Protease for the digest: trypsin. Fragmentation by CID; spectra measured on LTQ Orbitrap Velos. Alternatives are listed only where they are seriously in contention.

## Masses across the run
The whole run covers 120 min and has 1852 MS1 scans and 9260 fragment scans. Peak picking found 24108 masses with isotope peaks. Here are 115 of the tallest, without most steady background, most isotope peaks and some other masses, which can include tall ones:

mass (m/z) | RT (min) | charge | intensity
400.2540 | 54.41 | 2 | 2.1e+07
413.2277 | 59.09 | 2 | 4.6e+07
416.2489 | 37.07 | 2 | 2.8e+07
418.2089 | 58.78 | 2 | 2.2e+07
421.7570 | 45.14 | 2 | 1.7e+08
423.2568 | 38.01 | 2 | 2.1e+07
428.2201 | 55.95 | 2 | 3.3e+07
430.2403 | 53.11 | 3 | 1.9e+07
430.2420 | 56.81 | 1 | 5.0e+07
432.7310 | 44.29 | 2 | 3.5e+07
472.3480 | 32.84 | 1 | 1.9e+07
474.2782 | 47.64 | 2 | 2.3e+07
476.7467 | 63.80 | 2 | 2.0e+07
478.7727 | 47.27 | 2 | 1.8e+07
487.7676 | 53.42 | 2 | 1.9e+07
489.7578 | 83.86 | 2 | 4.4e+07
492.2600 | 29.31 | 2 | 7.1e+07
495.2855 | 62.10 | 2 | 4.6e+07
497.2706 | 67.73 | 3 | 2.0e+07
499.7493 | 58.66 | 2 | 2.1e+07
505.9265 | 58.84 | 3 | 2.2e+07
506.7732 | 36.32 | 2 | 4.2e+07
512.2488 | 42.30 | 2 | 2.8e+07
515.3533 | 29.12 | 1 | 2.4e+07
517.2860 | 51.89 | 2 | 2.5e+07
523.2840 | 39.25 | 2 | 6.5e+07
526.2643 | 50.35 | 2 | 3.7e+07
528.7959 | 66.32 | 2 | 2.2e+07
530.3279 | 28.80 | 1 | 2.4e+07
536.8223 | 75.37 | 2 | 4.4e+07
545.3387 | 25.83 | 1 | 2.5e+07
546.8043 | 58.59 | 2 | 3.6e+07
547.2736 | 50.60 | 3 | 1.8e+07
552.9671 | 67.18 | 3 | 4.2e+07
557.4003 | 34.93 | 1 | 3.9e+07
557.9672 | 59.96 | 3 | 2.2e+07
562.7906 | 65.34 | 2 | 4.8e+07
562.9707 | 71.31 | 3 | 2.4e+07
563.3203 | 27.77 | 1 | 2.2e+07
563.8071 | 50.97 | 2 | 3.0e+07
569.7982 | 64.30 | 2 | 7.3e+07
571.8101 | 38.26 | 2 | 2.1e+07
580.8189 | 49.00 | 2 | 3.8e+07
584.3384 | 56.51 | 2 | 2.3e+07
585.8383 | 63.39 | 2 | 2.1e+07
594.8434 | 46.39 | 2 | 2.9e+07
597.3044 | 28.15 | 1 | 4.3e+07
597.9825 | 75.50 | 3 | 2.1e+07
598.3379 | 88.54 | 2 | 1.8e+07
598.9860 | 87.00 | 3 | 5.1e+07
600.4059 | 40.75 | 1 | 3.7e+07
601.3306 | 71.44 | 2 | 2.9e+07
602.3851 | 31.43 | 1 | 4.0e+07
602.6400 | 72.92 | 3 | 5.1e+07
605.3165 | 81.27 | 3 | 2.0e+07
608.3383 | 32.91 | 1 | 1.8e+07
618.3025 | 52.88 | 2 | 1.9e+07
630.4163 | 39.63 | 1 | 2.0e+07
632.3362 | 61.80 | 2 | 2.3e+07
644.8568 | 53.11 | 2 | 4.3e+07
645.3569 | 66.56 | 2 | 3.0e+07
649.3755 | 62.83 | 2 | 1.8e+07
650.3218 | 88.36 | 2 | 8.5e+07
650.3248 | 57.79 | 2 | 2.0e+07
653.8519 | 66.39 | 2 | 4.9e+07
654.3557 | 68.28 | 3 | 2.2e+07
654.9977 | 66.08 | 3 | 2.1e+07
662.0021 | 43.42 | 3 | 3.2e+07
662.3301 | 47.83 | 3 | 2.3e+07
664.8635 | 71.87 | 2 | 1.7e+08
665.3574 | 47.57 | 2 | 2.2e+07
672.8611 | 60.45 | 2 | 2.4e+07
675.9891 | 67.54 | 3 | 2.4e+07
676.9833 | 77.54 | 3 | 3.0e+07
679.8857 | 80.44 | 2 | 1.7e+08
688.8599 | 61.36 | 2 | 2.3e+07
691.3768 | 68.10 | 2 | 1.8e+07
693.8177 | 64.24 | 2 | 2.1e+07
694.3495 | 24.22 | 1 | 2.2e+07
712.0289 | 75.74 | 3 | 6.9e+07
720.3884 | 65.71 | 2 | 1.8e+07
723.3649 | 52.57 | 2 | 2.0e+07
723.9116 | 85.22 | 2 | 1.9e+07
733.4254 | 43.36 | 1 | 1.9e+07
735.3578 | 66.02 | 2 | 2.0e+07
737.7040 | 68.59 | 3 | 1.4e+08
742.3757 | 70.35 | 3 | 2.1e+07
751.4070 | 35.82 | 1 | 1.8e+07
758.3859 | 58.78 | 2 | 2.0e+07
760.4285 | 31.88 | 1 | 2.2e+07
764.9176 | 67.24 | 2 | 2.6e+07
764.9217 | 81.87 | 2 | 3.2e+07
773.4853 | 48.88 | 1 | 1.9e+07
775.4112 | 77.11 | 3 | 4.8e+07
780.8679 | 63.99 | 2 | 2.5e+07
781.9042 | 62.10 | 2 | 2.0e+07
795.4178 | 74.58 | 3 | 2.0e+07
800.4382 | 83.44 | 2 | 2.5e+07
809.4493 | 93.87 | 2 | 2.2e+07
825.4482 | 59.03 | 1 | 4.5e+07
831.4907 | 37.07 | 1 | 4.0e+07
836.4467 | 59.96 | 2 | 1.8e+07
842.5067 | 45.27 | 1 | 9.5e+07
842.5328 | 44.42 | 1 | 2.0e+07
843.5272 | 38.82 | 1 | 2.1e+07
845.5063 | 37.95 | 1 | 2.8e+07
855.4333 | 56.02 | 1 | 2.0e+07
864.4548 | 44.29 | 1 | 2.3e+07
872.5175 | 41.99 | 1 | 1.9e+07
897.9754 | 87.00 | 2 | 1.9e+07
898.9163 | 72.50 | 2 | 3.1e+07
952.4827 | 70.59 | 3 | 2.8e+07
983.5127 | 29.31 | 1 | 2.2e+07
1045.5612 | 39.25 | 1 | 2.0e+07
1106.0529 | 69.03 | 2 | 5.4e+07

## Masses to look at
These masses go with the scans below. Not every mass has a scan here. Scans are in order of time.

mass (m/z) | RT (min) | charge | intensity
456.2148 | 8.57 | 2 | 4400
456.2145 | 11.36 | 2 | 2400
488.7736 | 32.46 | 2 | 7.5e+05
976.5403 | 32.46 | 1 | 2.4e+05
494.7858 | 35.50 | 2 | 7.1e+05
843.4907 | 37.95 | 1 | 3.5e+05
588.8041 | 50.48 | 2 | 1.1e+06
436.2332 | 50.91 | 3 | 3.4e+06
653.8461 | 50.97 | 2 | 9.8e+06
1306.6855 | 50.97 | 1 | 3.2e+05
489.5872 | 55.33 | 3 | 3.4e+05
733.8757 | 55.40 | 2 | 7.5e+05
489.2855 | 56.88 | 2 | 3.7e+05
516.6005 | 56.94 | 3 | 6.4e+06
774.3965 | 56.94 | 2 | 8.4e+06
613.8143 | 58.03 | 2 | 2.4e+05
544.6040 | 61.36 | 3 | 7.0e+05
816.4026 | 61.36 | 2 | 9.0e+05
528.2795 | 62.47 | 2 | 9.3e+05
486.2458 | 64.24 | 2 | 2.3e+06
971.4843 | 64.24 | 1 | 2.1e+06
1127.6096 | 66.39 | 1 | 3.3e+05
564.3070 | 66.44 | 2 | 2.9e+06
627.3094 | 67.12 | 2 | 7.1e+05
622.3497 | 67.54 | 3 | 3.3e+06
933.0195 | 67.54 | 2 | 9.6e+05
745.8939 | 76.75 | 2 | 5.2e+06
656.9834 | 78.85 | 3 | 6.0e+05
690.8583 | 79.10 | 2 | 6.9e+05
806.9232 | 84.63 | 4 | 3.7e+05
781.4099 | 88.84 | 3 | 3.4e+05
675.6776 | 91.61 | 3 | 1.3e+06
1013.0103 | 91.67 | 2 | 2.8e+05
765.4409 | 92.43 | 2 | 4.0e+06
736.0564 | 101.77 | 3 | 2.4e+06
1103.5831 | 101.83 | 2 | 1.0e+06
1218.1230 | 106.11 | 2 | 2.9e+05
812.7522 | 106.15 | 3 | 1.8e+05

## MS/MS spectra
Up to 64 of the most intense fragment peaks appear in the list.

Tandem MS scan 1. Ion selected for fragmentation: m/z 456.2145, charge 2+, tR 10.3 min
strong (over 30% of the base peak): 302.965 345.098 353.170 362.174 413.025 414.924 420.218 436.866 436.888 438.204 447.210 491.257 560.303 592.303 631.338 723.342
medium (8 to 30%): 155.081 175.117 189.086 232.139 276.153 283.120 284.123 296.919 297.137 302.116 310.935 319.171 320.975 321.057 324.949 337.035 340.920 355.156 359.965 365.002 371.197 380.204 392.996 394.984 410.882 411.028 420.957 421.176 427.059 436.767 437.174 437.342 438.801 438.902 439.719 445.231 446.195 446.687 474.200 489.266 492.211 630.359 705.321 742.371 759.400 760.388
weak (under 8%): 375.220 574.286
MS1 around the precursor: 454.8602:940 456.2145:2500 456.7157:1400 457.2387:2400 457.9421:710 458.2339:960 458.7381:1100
First choice: STMTATSGR (99%)
Peak labels:
* 175.117 = y1
* 189.086 = b2
* 232.139 = y2
* 302.116 = b3-H2O
* 319.171 = y3
* 353.170 = y7-H2O^2+
* 362.174 = y7^2+
* 420.218 = y4
* 421.176 = b4
* 447.210 = precursor-H2O^2+
* 474.200 = b5-H2O
* 491.257 = y5
* 492.211 = b5
* 574.286 = y6-H2O
* 592.303 = y6
* 723.342 = y7

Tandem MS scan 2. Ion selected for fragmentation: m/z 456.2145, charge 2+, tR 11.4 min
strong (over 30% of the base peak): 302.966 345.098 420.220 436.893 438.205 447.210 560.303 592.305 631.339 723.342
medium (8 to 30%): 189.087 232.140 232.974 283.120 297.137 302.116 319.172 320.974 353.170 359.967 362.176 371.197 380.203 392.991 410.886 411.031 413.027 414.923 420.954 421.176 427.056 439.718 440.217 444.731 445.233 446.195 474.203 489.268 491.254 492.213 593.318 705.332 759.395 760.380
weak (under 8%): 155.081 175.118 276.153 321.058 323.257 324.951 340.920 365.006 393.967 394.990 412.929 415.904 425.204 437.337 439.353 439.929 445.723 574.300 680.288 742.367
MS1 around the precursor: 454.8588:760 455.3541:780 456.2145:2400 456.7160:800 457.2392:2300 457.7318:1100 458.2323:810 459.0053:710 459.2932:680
Same precursor as scan 1. Shared peaks include scan 1's y1, y2, y3, y4, y5, y6, y7 and y7^2+.
First choice: STMTATSGR (99%)
Peak labels:
* 175.118 = y1
* 189.087 = b2
* 232.140 = y2
* 302.116 = b3-H2O
* 319.172 = y3
* 353.170 = y7-H2O^2+
* 362.176 = y7^2+
* 420.220 = y4
* 421.176 = b4
* 447.210 = precursor-H2O^2+
* 474.203 = b5-H2O
* 491.254 = y5
* 492.213 = b5
* 574.300 = y6-H2O
* 592.305 = y6
* 680.288 = b7
* 705.332 = y7-H2O
* 723.342 = y7

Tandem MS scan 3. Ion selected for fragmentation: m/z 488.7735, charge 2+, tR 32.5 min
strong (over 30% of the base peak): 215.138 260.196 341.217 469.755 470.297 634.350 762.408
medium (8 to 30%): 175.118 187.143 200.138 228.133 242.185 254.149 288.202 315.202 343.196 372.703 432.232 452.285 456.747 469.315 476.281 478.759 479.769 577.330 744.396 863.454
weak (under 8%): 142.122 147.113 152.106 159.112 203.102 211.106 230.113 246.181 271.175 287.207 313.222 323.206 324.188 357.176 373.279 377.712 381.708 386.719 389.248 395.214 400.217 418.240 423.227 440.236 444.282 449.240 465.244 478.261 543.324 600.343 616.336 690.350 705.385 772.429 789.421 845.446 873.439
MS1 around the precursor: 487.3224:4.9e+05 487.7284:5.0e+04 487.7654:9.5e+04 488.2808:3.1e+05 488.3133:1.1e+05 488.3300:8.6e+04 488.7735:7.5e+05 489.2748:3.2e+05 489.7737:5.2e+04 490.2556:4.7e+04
First choice: ITGAGTSTIR (99%)
Peak labels:
* 175.118 = y1
* 187.143 = a2
* 215.138 = b2
* 230.113 = internal TGA
* 254.149 = b3-H2O
* 271.175 = y2-NH3
* 288.202 = y2
* 315.202 = a4
* 343.196 = b4
* 372.703 = y8-H2O^2+
* 381.708 = y8^2+
* 389.248 = y3
* 400.217 = b5
* 423.227 = y9-H2O^2+
* 432.232 = y9^2+
* 476.281 = y4
* 479.769 = precursor-H2O^2+
* 577.330 = y5
* 616.336 = y6-H2O
* 634.350 = y6
* 705.385 = y7
* 744.396 = y8-H2O
* 762.408 = y8
* 845.446 = y9-H2O
* 863.454 = y9

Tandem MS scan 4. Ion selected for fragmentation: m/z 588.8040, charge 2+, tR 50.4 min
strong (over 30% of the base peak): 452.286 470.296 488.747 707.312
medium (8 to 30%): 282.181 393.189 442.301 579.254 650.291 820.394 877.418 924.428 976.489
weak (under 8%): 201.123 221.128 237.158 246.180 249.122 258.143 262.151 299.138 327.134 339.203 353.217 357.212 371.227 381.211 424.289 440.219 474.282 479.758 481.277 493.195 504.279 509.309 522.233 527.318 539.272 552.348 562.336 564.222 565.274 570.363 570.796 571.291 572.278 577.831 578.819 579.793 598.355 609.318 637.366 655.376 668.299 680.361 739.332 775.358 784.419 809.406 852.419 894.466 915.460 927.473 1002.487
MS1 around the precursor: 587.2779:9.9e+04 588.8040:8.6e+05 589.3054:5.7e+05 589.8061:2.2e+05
First choice: VTVGIGAGQ(deam)MSR (99%)
Peak labels:
* 201.123 = b2
* 258.143 = internal TVG
* 262.151 = y2
* 282.181 = b3-H2O
* 339.203 = b4-H2O
* 357.212 = b4
* 371.227 = internal TVGI
* 393.189 = y3
* 442.301 = a5
* 452.286 = b5-H2O
* 470.296 = b5
* 488.747 = y10^2+
* 509.309 = b6-H2O
* 522.233 = y4
* 527.318 = b6
* 539.272 = y11^2+
* 570.363 = a7
* 579.254 = y5
* 579.793 = precursor-H2O^2+
* 598.355 = b7
* 637.366 = b8-H2O
* 650.291 = y6
* 655.376 = b8
* 707.312 = y7
* 784.419 = b9
* 820.394 = y8
* 877.418 = y9
* 915.460 = b10
* 976.489 = y10
* 1002.487 = b11

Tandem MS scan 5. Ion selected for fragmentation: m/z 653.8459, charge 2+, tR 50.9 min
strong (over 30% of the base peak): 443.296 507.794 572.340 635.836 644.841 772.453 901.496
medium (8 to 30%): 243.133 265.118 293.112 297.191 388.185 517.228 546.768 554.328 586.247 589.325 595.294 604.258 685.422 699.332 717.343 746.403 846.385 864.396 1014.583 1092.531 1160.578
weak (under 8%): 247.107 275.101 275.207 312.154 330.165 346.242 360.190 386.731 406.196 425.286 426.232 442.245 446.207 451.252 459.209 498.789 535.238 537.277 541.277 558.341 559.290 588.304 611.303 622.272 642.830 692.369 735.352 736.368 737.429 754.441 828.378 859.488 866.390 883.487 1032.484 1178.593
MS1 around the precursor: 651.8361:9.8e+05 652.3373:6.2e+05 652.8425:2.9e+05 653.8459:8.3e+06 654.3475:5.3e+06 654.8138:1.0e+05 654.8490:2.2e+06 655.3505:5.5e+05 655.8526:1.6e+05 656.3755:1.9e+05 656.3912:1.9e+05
First choice: EYLESLEPAKK (99%)
Peak labels:
* 243.133 = internal LE
* 265.118 = a2
* 275.101 = b2-H2O
* 275.207 = y2
* 293.112 = b2
* 297.191 = internal PAK
* 312.154 = internal LES-H2O
* 330.165 = internal LES
* 346.242 = y3
* 386.731 = y7^2+
* 388.185 = b3-H2O
* 406.196 = b3
* 425.286 = y4-H2O
* 426.232 = internal EPAK
* 442.245 = y8-H2O^2+
* 443.296 = y4
* 451.252 = y8^2+
* 459.209 = internal ESLE
* 498.789 = y9-H2O^2+
* 507.794 = y9^2+
* 517.228 = b4-H2O
* 535.238 = b4
* 554.328 = y5-H2O
* 572.340 = y5
* 589.325 = y10^2+
* 604.258 = b5-H2O
* 622.272 = b5
* 644.841 = precursor-H2O^2+
* 685.422 = y6
* 717.343 = b6-H2O
* 735.352 = b6
* 754.441 = y7-H2O
* 772.453 = y7
* 846.385 = b7-H2O
* 864.396 = b7
* 883.487 = y8-H2O
* 901.496 = y8
* 1014.583 = y9
* 1032.484 = b9
* 1160.578 = b10

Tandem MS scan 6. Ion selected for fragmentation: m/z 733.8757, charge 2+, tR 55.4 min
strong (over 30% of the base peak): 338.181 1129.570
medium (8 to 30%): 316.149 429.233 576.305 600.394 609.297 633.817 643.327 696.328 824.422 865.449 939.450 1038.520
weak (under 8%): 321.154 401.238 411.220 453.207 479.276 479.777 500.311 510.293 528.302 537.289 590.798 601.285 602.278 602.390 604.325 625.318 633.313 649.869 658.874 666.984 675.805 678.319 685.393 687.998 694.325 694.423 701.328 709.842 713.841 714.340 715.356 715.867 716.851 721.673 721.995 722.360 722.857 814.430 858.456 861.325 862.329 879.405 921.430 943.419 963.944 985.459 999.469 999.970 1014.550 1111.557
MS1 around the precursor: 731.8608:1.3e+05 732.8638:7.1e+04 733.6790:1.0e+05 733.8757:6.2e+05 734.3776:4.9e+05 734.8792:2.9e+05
First choice: SLDIVDKSGVDYR (99%)
Peak labels:
* 316.149 = b3
* 321.154 = y2-NH3
* 338.181 = y2
* 401.238 = a4
* 411.220 = b4-H2O
* 429.233 = b4
* 453.207 = y3
* 510.293 = b5-H2O
* 528.302 = b5
* 576.305 = y10^2+
* 609.297 = y5
* 625.318 = b6-H2O
* 633.817 = y11^2+
* 643.327 = b6
* 678.319 = y6-H2O
* 696.328 = y6
* 824.422 = y7
* 858.456 = b8
* 939.450 = y8
* 1014.550 = b10
* 1038.520 = y9
* 1111.557 = b11-H2O
* 1129.570 = b11

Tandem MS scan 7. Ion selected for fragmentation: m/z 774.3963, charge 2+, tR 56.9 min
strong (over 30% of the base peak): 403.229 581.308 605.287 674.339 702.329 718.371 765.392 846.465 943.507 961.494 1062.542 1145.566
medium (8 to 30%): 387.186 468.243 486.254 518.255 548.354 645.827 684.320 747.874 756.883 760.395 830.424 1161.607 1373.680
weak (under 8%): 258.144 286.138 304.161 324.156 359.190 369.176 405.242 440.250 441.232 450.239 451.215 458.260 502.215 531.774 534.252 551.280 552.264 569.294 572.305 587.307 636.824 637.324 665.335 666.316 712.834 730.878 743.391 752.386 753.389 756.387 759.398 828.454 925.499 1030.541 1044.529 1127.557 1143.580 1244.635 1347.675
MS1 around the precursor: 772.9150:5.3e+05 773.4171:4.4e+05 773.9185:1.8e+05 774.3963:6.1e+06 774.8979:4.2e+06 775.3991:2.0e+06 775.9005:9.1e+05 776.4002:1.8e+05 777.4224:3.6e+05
First choice: SLGEVTDKISDVER (99%)
Peak labels:
* 258.144 = b3
* 286.138 = internal GEV
* 304.161 = y2
* 359.190 = a4
* 369.176 = b4-H2O
* 387.186 = b4
* 403.229 = y3
* 458.260 = a5
* 468.243 = b5-H2O
* 486.254 = b5
* 518.255 = y4
* 531.774 = y9^2+
* 569.294 = b6-H2O
* 572.305 = y10-H2O^2+
* 581.308 = y10^2+
* 587.307 = b6
* 605.287 = y5
* 636.824 = y11-H2O^2+
* 637.324 = y11-H2O^2+ M+1
* 645.827 = y11^2+
* 665.335 = y12-H2O^2+
* 674.339 = y12^2+
* 684.320 = b7-H2O
* 702.329 = b7
* 718.371 = y6
* 730.878 = y13^2+
* 765.392 = precursor-H2O^2+
* 828.454 = y7-H2O
* 830.424 = b8
* 846.465 = y7
* 925.499 = b9-H2O
* 943.507 = b9
* 961.494 = y8
* 1030.541 = b10
* 1044.529 = y9-H2O
* 1062.542 = y9
* 1127.557 = b11-H2O
* 1145.566 = b11
* 1161.607 = y10
* 1244.635 = b12
* 1347.675 = y12
* 1373.680 = b13

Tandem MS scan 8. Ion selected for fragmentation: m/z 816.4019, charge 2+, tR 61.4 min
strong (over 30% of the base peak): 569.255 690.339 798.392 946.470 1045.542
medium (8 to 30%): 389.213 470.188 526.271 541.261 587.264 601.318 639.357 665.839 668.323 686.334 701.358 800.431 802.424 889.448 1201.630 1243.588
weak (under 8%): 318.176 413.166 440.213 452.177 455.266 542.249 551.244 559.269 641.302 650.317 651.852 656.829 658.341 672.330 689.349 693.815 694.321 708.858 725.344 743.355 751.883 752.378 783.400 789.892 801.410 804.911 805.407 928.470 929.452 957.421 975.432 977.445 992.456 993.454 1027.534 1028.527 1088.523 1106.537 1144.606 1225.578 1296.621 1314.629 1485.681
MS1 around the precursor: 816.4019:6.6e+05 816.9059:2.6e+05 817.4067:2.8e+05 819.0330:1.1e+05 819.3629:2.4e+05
First choice: ETAEGVVGSYIHAGNK (99%)
Peak labels:
* 318.176 = y3
* 389.213 = y4
* 413.166 = b4-H2O
* 470.188 = b5-H2O
* 526.271 = y5
* 559.269 = a6
* 569.255 = b6-H2O
* 587.264 = b6
* 601.318 = y12^2+
* 639.357 = y6
* 656.829 = y13-H2O^2+
* 658.341 = a7
* 665.839 = y13^2+
* 668.323 = b7-H2O
* 686.334 = b7
* 701.358 = y14^2+
* 725.344 = b8-H2O
* 743.355 = b8
* 751.883 = y15^2+
* 752.378 = y15^2+ M+1
* 802.424 = y7
* 889.448 = y8
* 928.470 = y9-H2O
* 929.452 = y9-NH3
* 946.470 = y9
* 975.432 = b10-H2O
* 993.454 = b10
* 1027.534 = y10-H2O
* 1045.542 = y10
* 1088.523 = b11-H2O
* 1106.537 = b11
* 1144.606 = y11
* 1201.630 = y12
* 1225.578 = b12-H2O
* 1243.588 = b12
* 1296.621 = b13-H2O
* 1314.629 = b13
* 1485.681 = b15

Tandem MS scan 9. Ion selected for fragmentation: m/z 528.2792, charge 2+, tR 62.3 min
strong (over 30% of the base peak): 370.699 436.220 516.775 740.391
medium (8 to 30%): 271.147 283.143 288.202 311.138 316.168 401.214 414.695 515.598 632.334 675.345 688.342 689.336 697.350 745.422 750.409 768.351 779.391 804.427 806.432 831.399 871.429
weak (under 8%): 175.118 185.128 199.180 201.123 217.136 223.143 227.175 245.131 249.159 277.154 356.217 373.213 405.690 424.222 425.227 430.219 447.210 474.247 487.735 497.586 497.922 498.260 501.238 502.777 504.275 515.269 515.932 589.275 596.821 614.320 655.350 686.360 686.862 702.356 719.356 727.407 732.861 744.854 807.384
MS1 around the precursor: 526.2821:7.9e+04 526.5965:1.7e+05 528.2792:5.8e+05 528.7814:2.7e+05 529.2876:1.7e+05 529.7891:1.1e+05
First choice: unknown

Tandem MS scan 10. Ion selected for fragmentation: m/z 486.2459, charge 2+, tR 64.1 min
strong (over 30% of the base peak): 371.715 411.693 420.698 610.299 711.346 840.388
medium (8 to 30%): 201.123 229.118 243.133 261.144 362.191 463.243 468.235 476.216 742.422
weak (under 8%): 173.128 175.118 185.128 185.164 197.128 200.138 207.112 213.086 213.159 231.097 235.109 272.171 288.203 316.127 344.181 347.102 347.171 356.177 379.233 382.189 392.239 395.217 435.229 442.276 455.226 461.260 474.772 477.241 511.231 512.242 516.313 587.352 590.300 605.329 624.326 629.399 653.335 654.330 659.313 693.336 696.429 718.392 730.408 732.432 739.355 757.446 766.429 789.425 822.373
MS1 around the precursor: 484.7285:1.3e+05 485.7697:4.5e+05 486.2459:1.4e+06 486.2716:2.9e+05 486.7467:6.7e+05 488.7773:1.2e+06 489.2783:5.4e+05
First choice: HMIEVTEL (99%)
Peak labels:
* 173.128 = internal VT-CO
* 201.123 = internal VT
* 213.086 = internal TE-H2O
* 229.118 = internal EV
* 231.097 = internal TE
* 243.133 = y2-H2O
* 261.144 = y2
* 344.181 = y3-H2O
* 347.171 = b6-H2O^2+
* 356.177 = b6^2+
* 362.191 = y3
* 382.189 = b3
* 411.693 = b7-H2O^2+
* 420.698 = b7^2+
* 461.260 = y4
* 477.241 = precursor-H2O^2+
* 511.231 = b4
* 590.300 = y5
* 610.299 = b5
* 693.336 = b6-H2O
* 711.346 = b6
* 822.373 = b7-H2O
* 840.388 = b7

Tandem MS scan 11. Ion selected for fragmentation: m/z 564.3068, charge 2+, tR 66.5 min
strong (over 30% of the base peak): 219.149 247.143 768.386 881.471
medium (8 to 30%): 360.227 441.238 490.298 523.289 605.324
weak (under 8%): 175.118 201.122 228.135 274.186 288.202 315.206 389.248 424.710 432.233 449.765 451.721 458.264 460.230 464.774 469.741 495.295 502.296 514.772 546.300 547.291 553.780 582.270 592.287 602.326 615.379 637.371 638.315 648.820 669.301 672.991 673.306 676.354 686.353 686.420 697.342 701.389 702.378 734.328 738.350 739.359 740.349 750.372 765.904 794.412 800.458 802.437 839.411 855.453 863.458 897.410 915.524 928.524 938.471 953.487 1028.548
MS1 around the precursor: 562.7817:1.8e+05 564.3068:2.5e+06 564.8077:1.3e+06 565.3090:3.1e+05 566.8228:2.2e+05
First choice: VFLYDTTLR (99%)
Peak labels:
* 175.118 = y1
* 219.149 = a2
* 247.143 = b2
* 288.202 = y2
* 360.227 = b3
* 389.248 = y3
* 432.233 = y7-H2O^2+
* 441.238 = y7^2+
* 490.298 = y4
* 495.295 = a4
* 514.772 = y8^2+
* 523.289 = b4
* 605.324 = y5
* 638.315 = b5
* 739.359 = b6
* 750.372 = y6-H2O
* 768.386 = y6
* 863.458 = y7-H2O
* 881.471 = y7
* 953.487 = b8

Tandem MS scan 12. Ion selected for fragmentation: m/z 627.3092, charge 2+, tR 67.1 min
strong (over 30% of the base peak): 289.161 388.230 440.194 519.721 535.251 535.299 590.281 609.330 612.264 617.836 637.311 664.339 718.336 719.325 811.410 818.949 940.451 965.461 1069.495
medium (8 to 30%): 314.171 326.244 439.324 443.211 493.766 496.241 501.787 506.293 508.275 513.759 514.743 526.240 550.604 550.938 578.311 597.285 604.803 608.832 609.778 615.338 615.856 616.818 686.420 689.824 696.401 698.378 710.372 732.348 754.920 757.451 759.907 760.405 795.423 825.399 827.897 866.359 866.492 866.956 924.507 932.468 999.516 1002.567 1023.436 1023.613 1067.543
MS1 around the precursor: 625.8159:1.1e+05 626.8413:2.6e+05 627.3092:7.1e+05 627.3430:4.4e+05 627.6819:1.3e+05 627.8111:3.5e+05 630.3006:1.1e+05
First choice: AIEQ(deam)FEFVNR (99%)
Peak labels:
* 289.161 = y2
* 314.171 = b3
* 388.230 = y3
* 443.211 = b4
* 526.240 = y8-H2O^2+
* 535.251 = y8^2+
* 535.299 = y4
* 590.281 = b5
* 664.339 = y5
* 719.325 = b6
* 811.410 = y6
* 940.451 = y7
* 965.461 = b8
* 1069.495 = y8

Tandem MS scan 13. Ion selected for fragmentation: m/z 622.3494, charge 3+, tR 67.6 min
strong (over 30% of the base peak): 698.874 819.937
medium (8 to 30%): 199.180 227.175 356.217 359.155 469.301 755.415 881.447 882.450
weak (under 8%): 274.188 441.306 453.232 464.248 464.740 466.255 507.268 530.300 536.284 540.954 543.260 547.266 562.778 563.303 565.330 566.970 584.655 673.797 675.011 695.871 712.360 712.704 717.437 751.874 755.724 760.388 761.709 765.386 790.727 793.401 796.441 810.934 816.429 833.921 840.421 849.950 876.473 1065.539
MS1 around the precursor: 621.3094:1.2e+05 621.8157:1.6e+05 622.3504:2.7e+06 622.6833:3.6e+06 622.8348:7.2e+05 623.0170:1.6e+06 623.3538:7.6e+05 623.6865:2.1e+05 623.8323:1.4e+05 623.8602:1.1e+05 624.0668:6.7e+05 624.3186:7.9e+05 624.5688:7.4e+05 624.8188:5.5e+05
First choice: LLEIPVQ(deam)SGLGEKPEVR (85%) or something else (15%)
Peak labels:
* 199.180 = a2
* 227.175 = b2
* 274.188 = y2
* 356.217 = b3
* 441.306 = a4
* 469.301 = b4
* 584.655 = y16^3+
* 698.874 = y13^2+
* 755.415 = y14^2+
* 810.934 = y15-H2O^2+
* 819.937 = y15^2+
* 876.473 = y16^2+

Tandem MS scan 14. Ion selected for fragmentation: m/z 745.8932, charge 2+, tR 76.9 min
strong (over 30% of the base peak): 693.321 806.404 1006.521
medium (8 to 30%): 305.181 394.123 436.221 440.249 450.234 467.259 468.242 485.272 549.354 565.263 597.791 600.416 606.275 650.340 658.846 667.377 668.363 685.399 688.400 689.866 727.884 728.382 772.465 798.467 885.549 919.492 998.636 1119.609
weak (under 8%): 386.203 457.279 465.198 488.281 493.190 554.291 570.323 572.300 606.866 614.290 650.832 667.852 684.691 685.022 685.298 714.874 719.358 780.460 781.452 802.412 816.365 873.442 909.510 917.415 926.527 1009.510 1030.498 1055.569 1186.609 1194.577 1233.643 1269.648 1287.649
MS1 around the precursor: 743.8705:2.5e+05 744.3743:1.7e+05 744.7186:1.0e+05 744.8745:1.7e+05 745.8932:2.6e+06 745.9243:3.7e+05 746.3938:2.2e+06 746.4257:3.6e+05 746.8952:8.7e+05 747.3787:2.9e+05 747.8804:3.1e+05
First choice: VGTNISLLQEMTGK (99%)
Peak labels:
* 305.181 = y3
* 386.203 = internal GTNI
* 436.221 = y4
* 467.259 = b5-H2O
* 468.242 = b5-NH3
* 485.272 = b5
* 554.291 = b6-H2O
* 565.263 = y5
* 572.300 = b6
* 658.846 = y12-H2O^2+
* 667.377 = b7-H2O
* 667.852 = y12^2+
* 668.363 = b7-NH3
* 693.321 = y6
* 780.460 = b8-H2O
* 781.452 = b8-NH3
* 798.467 = b8
* 806.404 = y7
* 909.510 = b9-NH3
* 919.492 = y8
* 926.527 = b9
* 1006.521 = y9
* 1055.569 = b10
* 1119.609 = y10
* 1186.609 = b11
* 1233.643 = y11
* 1269.648 = b12-H2O
* 1287.649 = b12

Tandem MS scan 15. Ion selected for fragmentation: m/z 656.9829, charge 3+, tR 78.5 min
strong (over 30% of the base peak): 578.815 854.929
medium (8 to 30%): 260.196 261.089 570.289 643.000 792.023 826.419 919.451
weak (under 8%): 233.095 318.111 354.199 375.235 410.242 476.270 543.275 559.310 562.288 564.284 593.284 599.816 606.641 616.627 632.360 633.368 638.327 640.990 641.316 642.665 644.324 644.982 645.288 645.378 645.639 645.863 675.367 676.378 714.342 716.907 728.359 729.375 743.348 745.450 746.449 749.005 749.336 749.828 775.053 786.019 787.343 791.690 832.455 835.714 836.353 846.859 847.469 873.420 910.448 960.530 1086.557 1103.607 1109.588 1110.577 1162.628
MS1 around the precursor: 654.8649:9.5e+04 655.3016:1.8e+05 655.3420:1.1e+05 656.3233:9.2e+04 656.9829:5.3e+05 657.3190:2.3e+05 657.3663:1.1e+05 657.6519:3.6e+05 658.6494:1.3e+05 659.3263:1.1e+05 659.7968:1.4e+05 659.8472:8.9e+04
First choice: MEGPVEEVMTGHLSPDLK (90%)
Peak labels:
* 233.095 = a2
* 260.196 = y2
* 261.089 = b2
* 318.111 = b3
* 559.310 = y5
* 570.289 = y16^3+
* 728.359 = y13^2+
* 749.336 = b14^2+
* 826.419 = y15^2+
* 854.929 = y16^2+
* 910.448 = y17-H2O^2+
* 919.451 = y17^2+

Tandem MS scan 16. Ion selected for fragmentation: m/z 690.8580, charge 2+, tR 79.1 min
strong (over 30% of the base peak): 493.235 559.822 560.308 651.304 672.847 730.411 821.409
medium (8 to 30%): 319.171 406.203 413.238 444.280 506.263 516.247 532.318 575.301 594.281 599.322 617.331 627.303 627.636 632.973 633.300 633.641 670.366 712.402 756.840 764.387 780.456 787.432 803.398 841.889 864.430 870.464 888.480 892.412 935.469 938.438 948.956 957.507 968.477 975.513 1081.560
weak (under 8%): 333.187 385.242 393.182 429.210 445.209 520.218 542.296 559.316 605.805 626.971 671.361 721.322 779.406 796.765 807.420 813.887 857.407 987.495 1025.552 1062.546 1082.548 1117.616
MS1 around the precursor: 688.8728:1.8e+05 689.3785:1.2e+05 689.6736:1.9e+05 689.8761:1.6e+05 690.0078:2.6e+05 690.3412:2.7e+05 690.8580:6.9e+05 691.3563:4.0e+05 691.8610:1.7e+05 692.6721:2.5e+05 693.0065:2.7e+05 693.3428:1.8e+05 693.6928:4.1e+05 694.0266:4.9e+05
First choice: GLELFGLGTSSSGR (99%)
Peak labels:
* 319.171 = y3
* 385.242 = a4
* 406.203 = y4
* 413.238 = b4
* 493.235 = y5
* 542.296 = b5-H2O
* 560.308 = b5
* 594.281 = y6
* 599.322 = b6-H2O
* 605.805 = y12^2+
* 617.331 = b6
* 651.304 = y7
* 712.402 = b7-H2O
* 730.411 = b7
* 764.387 = y8
* 787.432 = b8
* 803.398 = y9-H2O
* 821.409 = y9
* 870.464 = b9-H2O
* 888.480 = b9
* 957.507 = b10-H2O
* 968.477 = y10
* 975.513 = b10
* 1062.546 = b11
* 1081.560 = y11

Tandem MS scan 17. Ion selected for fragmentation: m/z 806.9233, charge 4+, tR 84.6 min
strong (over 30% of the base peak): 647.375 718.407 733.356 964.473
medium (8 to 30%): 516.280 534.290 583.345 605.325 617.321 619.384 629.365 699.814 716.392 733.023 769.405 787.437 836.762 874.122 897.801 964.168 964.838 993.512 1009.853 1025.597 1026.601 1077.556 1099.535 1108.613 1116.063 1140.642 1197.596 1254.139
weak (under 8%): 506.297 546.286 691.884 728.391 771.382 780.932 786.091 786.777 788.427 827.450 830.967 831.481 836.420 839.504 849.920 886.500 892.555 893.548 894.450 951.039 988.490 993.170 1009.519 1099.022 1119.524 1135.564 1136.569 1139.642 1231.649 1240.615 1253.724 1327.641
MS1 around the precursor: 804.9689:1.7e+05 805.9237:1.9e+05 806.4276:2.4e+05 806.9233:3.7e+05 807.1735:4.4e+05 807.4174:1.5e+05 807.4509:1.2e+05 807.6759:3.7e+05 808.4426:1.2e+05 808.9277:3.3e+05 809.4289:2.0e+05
First choice: VVEN(deam)GIAKPEIVYLSAMDGDKYIIAQASTK (60%) or something else (40%)
Peak labels:
* 516.280 = y5-H2O
* 534.290 = y5
* 605.325 = y6
* 718.407 = y7
* 836.420 = b23^3+
* 836.762 = b23^3+ M+1
* 849.920 = y16^2+
* 874.122 = b24^3+
* 897.801 = b25^3+
* 964.168 = b27^3+
* 993.170 = b28^3+
* 993.512 = b28^3+ M+1
* 1009.519 = y28^3+
* 1009.853 = y28^3+ M+1
* 1116.063 = b21^2+
* 1197.596 = b22^2+
* 1254.139 = b23^2+

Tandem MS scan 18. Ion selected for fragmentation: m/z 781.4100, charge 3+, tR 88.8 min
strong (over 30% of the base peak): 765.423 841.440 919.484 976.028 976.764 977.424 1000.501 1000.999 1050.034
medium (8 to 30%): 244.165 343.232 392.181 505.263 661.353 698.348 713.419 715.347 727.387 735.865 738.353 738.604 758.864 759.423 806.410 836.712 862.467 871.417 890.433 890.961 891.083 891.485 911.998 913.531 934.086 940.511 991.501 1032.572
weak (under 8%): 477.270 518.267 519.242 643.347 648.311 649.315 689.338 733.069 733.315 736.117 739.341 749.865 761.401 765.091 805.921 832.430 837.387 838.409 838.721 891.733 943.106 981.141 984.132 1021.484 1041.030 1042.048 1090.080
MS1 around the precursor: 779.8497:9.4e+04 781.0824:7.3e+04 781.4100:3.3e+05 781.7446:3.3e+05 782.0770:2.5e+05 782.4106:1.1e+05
First choice: YDILGVIDSTHSGASIQEIVPK (99%)
Peak labels:
* 244.165 = y2
* 343.232 = y3
* 392.181 = b3
* 477.270 = a4
* 505.263 = b4
* 643.347 = b6-H2O
* 661.353 = b6
* 713.419 = y6
* 715.347 = b14^2+
* 727.387 = y14^2+
* 749.865 = b15-H2O^2+
* 758.864 = b15^2+
* 806.410 = b16-H2O^2+
* 832.430 = y16-H2O^2+
* 841.440 = y16^2+
* 913.531 = y8
* 919.484 = y18^2+
* 976.028 = y19^2+
* 991.501 = b19-H2O^2+
* 1000.501 = b19^2+
* 1000.999 = b19^2+ M+1
* 1032.572 = y20^2+
* 1041.030 = b20-H2O^2+
* 1050.034 = b20^2+
* 1090.080 = y21^2+

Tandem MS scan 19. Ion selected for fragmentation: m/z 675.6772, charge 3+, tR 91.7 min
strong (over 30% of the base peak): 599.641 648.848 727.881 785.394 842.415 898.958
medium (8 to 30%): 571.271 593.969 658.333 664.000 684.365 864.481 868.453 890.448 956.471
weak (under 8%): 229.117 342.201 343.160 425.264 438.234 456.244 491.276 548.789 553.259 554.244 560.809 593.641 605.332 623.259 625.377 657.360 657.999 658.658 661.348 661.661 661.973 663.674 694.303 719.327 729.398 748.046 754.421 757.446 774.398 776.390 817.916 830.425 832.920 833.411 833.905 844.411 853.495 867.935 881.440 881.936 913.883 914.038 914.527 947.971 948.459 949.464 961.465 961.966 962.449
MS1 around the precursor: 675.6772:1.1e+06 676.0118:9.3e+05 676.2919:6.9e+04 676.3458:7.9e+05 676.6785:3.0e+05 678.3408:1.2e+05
First choice: LDLNDSASIDGAVESILHR (99%)
Peak labels:
* 229.117 = b2
* 342.201 = b3
* 343.160 = internal DLN
* 425.264 = y3
* 438.234 = b4-H2O
* 456.244 = b4
* 491.276 = y9^2+
* 548.789 = y10^2+
* 553.259 = b5-H2O
* 554.244 = b5-NH3
* 571.271 = b5
* 599.641 = y17^3+
* 605.332 = y11^2+
* 625.377 = y5
* 648.848 = y12^2+
* 684.365 = y13^2+
* 727.881 = y14^2+
* 754.421 = y6
* 776.390 = y15-H2O^2+
* 785.394 = y15^2+
* 833.411 = y16-H2O^2+
* 833.905 = y16-NH3^2+
* 842.415 = y16^2+
* 853.495 = y7
* 890.448 = y17-NH3^2+
* 898.958 = y17^2+
* 956.471 = y18^2+

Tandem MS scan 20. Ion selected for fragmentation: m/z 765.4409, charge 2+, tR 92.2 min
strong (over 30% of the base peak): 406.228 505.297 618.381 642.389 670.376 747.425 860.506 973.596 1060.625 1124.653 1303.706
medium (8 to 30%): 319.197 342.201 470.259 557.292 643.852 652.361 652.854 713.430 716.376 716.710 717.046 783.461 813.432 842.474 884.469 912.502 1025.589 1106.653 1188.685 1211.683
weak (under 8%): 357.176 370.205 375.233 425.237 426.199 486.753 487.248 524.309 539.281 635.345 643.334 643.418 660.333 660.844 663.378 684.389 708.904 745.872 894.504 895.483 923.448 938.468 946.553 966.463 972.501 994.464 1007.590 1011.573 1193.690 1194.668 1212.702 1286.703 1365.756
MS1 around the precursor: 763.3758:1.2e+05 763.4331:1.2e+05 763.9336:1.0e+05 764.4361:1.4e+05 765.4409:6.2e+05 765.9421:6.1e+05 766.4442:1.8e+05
First choice: LLDQSLLEIVSTAK (99%)
Peak labels:
* 319.197 = y3
* 342.201 = b3
* 357.176 = internal LDQ
* 406.228 = y4
* 470.259 = b4
* 505.297 = y5
* 539.281 = b5-H2O
* 557.292 = b5
* 618.381 = y6
* 643.852 = y12-NH3^2+
* 652.361 = y12^2+
* 670.376 = b6
* 708.904 = y13^2+
* 747.425 = y7
* 783.461 = b7
* 860.506 = y8
* 895.483 = b8-NH3
* 912.502 = b8
* 973.596 = y9
* 1025.589 = b9
* 1060.625 = y10
* 1106.653 = b10-H2O
* 1124.653 = b10
* 1188.685 = y11
* 1194.668 = b11-NH3
* 1211.683 = b11
* 1303.706 = y12
* 1365.756 = b13-H2O

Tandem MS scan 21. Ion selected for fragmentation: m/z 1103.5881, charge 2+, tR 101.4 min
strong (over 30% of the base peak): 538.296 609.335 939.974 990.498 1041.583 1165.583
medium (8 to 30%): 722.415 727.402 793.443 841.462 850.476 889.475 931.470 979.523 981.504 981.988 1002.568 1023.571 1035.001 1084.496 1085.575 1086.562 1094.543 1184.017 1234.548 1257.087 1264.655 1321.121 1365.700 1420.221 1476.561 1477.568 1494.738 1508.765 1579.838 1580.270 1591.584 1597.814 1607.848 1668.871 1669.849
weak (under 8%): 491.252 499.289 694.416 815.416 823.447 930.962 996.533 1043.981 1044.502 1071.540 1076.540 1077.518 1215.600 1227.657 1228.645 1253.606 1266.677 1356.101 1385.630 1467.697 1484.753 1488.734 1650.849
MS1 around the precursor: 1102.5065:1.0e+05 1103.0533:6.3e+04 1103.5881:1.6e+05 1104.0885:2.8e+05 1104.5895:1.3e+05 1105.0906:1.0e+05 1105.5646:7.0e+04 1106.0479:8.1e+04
First choice: ILTPSSLETVADEQIASLYR (90%)
Peak labels:
* 538.296 = y4
* 609.335 = y5
* 694.416 = b7-H2O
* 722.415 = y6
* 823.447 = b8-H2O
* 841.462 = b8
* 850.476 = y7
* 930.962 = y17-H2O^2+
* 931.470 = y17-NH3^2+
* 939.974 = y17^2+
* 979.523 = y8
* 981.504 = y18-H2O^2+
* 981.988 = y18-NH3^2+
* 990.498 = y18^2+
* 1023.571 = b10-H2O
* 1041.583 = b10
* 1076.540 = y9-H2O
* 1077.518 = y9-NH3
* 1094.543 = y9
* 1165.583 = y10
* 1227.657 = b12
* 1264.655 = y11
* 1365.700 = y12
* 1467.697 = b14-NH3
* 1484.753 = b14
* 1494.738 = y13
* 1579.838 = b15-H2O
* 1597.814 = b15
* 1607.848 = y14
* 1650.849 = b16-H2O
* 1668.871 = b16

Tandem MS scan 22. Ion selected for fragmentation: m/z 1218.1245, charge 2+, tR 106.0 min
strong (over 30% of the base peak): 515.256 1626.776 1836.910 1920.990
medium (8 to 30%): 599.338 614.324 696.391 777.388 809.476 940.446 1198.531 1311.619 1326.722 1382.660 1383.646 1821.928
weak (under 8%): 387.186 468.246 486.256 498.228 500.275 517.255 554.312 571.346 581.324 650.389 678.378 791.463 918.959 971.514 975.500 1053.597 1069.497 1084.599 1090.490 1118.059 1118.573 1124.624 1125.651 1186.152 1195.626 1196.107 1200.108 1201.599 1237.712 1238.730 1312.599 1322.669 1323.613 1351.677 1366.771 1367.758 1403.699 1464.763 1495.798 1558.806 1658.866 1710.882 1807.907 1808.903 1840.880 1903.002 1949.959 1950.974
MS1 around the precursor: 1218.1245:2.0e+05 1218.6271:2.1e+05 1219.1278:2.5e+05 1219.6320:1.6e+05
First choice: VTGLDIPIPFALEEYYVPNER (99%)
Peak labels:
* 387.186 = internal TGLD
* 468.246 = b5-H2O
* 486.256 = b5
* 498.228 = y4-NH3
* 515.256 = y4
* 571.346 = a6
* 581.324 = b6-H2O
* 599.338 = b6
* 614.324 = y5
* 678.378 = b7-H2O
* 696.391 = b7
* 777.388 = y6
* 791.463 = b8-H2O
* 809.476 = b8
* 918.959 = y15^2+
* 940.446 = y7
* 975.500 = y16^2+
* 1053.597 = b10
* 1069.497 = y8
* 1118.059 = y19^2+
* 1124.624 = b11
* 1198.531 = y9
* 1237.712 = b12
* 1311.619 = y10
* 1366.771 = b13
* 1382.660 = y11
* 1495.798 = b14
* 1626.776 = y13
* 1658.866 = b15
* 1821.928 = b16
* 1836.910 = y15
* 1903.002 = b17-H2O
* 1920.990 = b17

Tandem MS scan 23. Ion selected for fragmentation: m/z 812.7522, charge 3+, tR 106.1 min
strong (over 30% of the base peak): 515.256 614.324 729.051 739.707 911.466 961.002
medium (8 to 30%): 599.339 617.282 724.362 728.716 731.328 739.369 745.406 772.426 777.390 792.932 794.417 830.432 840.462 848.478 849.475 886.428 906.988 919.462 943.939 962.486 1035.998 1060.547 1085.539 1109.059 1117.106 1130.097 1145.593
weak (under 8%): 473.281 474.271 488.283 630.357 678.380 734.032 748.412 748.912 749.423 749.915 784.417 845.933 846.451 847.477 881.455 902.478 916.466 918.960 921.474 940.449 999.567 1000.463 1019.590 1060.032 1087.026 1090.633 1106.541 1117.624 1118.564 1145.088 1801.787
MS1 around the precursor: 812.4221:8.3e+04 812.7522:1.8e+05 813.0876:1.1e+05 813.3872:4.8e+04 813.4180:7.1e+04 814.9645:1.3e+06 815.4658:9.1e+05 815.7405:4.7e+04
First choice: VTGLDIPIPFALEEYYVPNER selected as M+1 (90%)
Peak labels:
* 515.256 = y4
* 599.339 = b6
* 614.324 = y5
* 678.380 = b7-H2O
* 777.390 = y6
* 918.960 = y15^2+
* 919.462 = y15^2+ M+1
* 940.449 = y7
* 1109.059 = y19-H2O^2+

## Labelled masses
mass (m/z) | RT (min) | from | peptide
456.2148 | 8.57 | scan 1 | STMTATSGR
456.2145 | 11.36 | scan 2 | STMTATSGR
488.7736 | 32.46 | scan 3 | ITGAGTSTIR
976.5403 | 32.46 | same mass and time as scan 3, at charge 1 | ITGAGTSTIR
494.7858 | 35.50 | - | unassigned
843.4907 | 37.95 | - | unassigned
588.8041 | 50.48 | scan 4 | VTVGIGAGQ(deam)MSR
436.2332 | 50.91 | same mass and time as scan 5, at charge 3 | EYLESLEPAKK
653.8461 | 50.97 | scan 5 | EYLESLEPAKK
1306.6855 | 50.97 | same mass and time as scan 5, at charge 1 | EYLESLEPAKK
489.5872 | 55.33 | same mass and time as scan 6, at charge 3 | SLDIVDKSGVDYR
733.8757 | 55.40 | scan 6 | SLDIVDKSGVDYR
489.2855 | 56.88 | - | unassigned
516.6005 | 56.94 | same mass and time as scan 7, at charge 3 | SLGEVTDKISDVER
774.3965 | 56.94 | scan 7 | SLGEVTDKISDVER
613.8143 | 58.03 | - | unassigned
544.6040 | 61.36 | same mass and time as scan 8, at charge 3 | ETAEGVVGSYIHAGNK
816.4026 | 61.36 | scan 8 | ETAEGVVGSYIHAGNK
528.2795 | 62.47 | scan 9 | unassigned
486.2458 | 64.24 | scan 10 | HMIEVTEL
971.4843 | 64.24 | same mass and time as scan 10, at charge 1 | HMIEVTEL
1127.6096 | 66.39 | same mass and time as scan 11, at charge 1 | VFLYDTTLR
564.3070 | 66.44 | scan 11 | VFLYDTTLR
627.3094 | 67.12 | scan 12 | AIEQ(deam)FEFVNR
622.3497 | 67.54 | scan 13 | LLEIPVQ(deam)SGLGEKPEVR
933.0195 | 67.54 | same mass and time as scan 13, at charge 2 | LLEIPVQ(deam)SGLGEKPEVR
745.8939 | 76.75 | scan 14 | VGTNISLLQEMTGK
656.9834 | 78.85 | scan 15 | MEGPVEEVMTGHLSPDLK
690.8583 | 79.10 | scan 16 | GLELFGLGTSSSGR
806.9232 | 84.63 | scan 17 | VVEN(deam)GIAKPEIVYLSAMDGDKYIIAQASTK (uncertain)
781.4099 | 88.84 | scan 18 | YDILGVIDSTHSGASIQEIVPK
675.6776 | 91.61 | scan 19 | LDLNDSASIDGAVESILHR
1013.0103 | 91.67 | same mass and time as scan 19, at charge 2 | LDLNDSASIDGAVESILHR
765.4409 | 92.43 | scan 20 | LLDQSLLEIVSTAK
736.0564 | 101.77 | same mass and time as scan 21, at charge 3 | ILTPSSLETVADEQIASLYR
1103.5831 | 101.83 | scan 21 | ILTPSSLETVADEQIASLYR
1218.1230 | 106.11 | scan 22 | VTGLDIPIPFALEEYYVPNER
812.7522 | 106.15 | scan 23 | VTGLDIPIPFALEEYYVPNER selected as M+1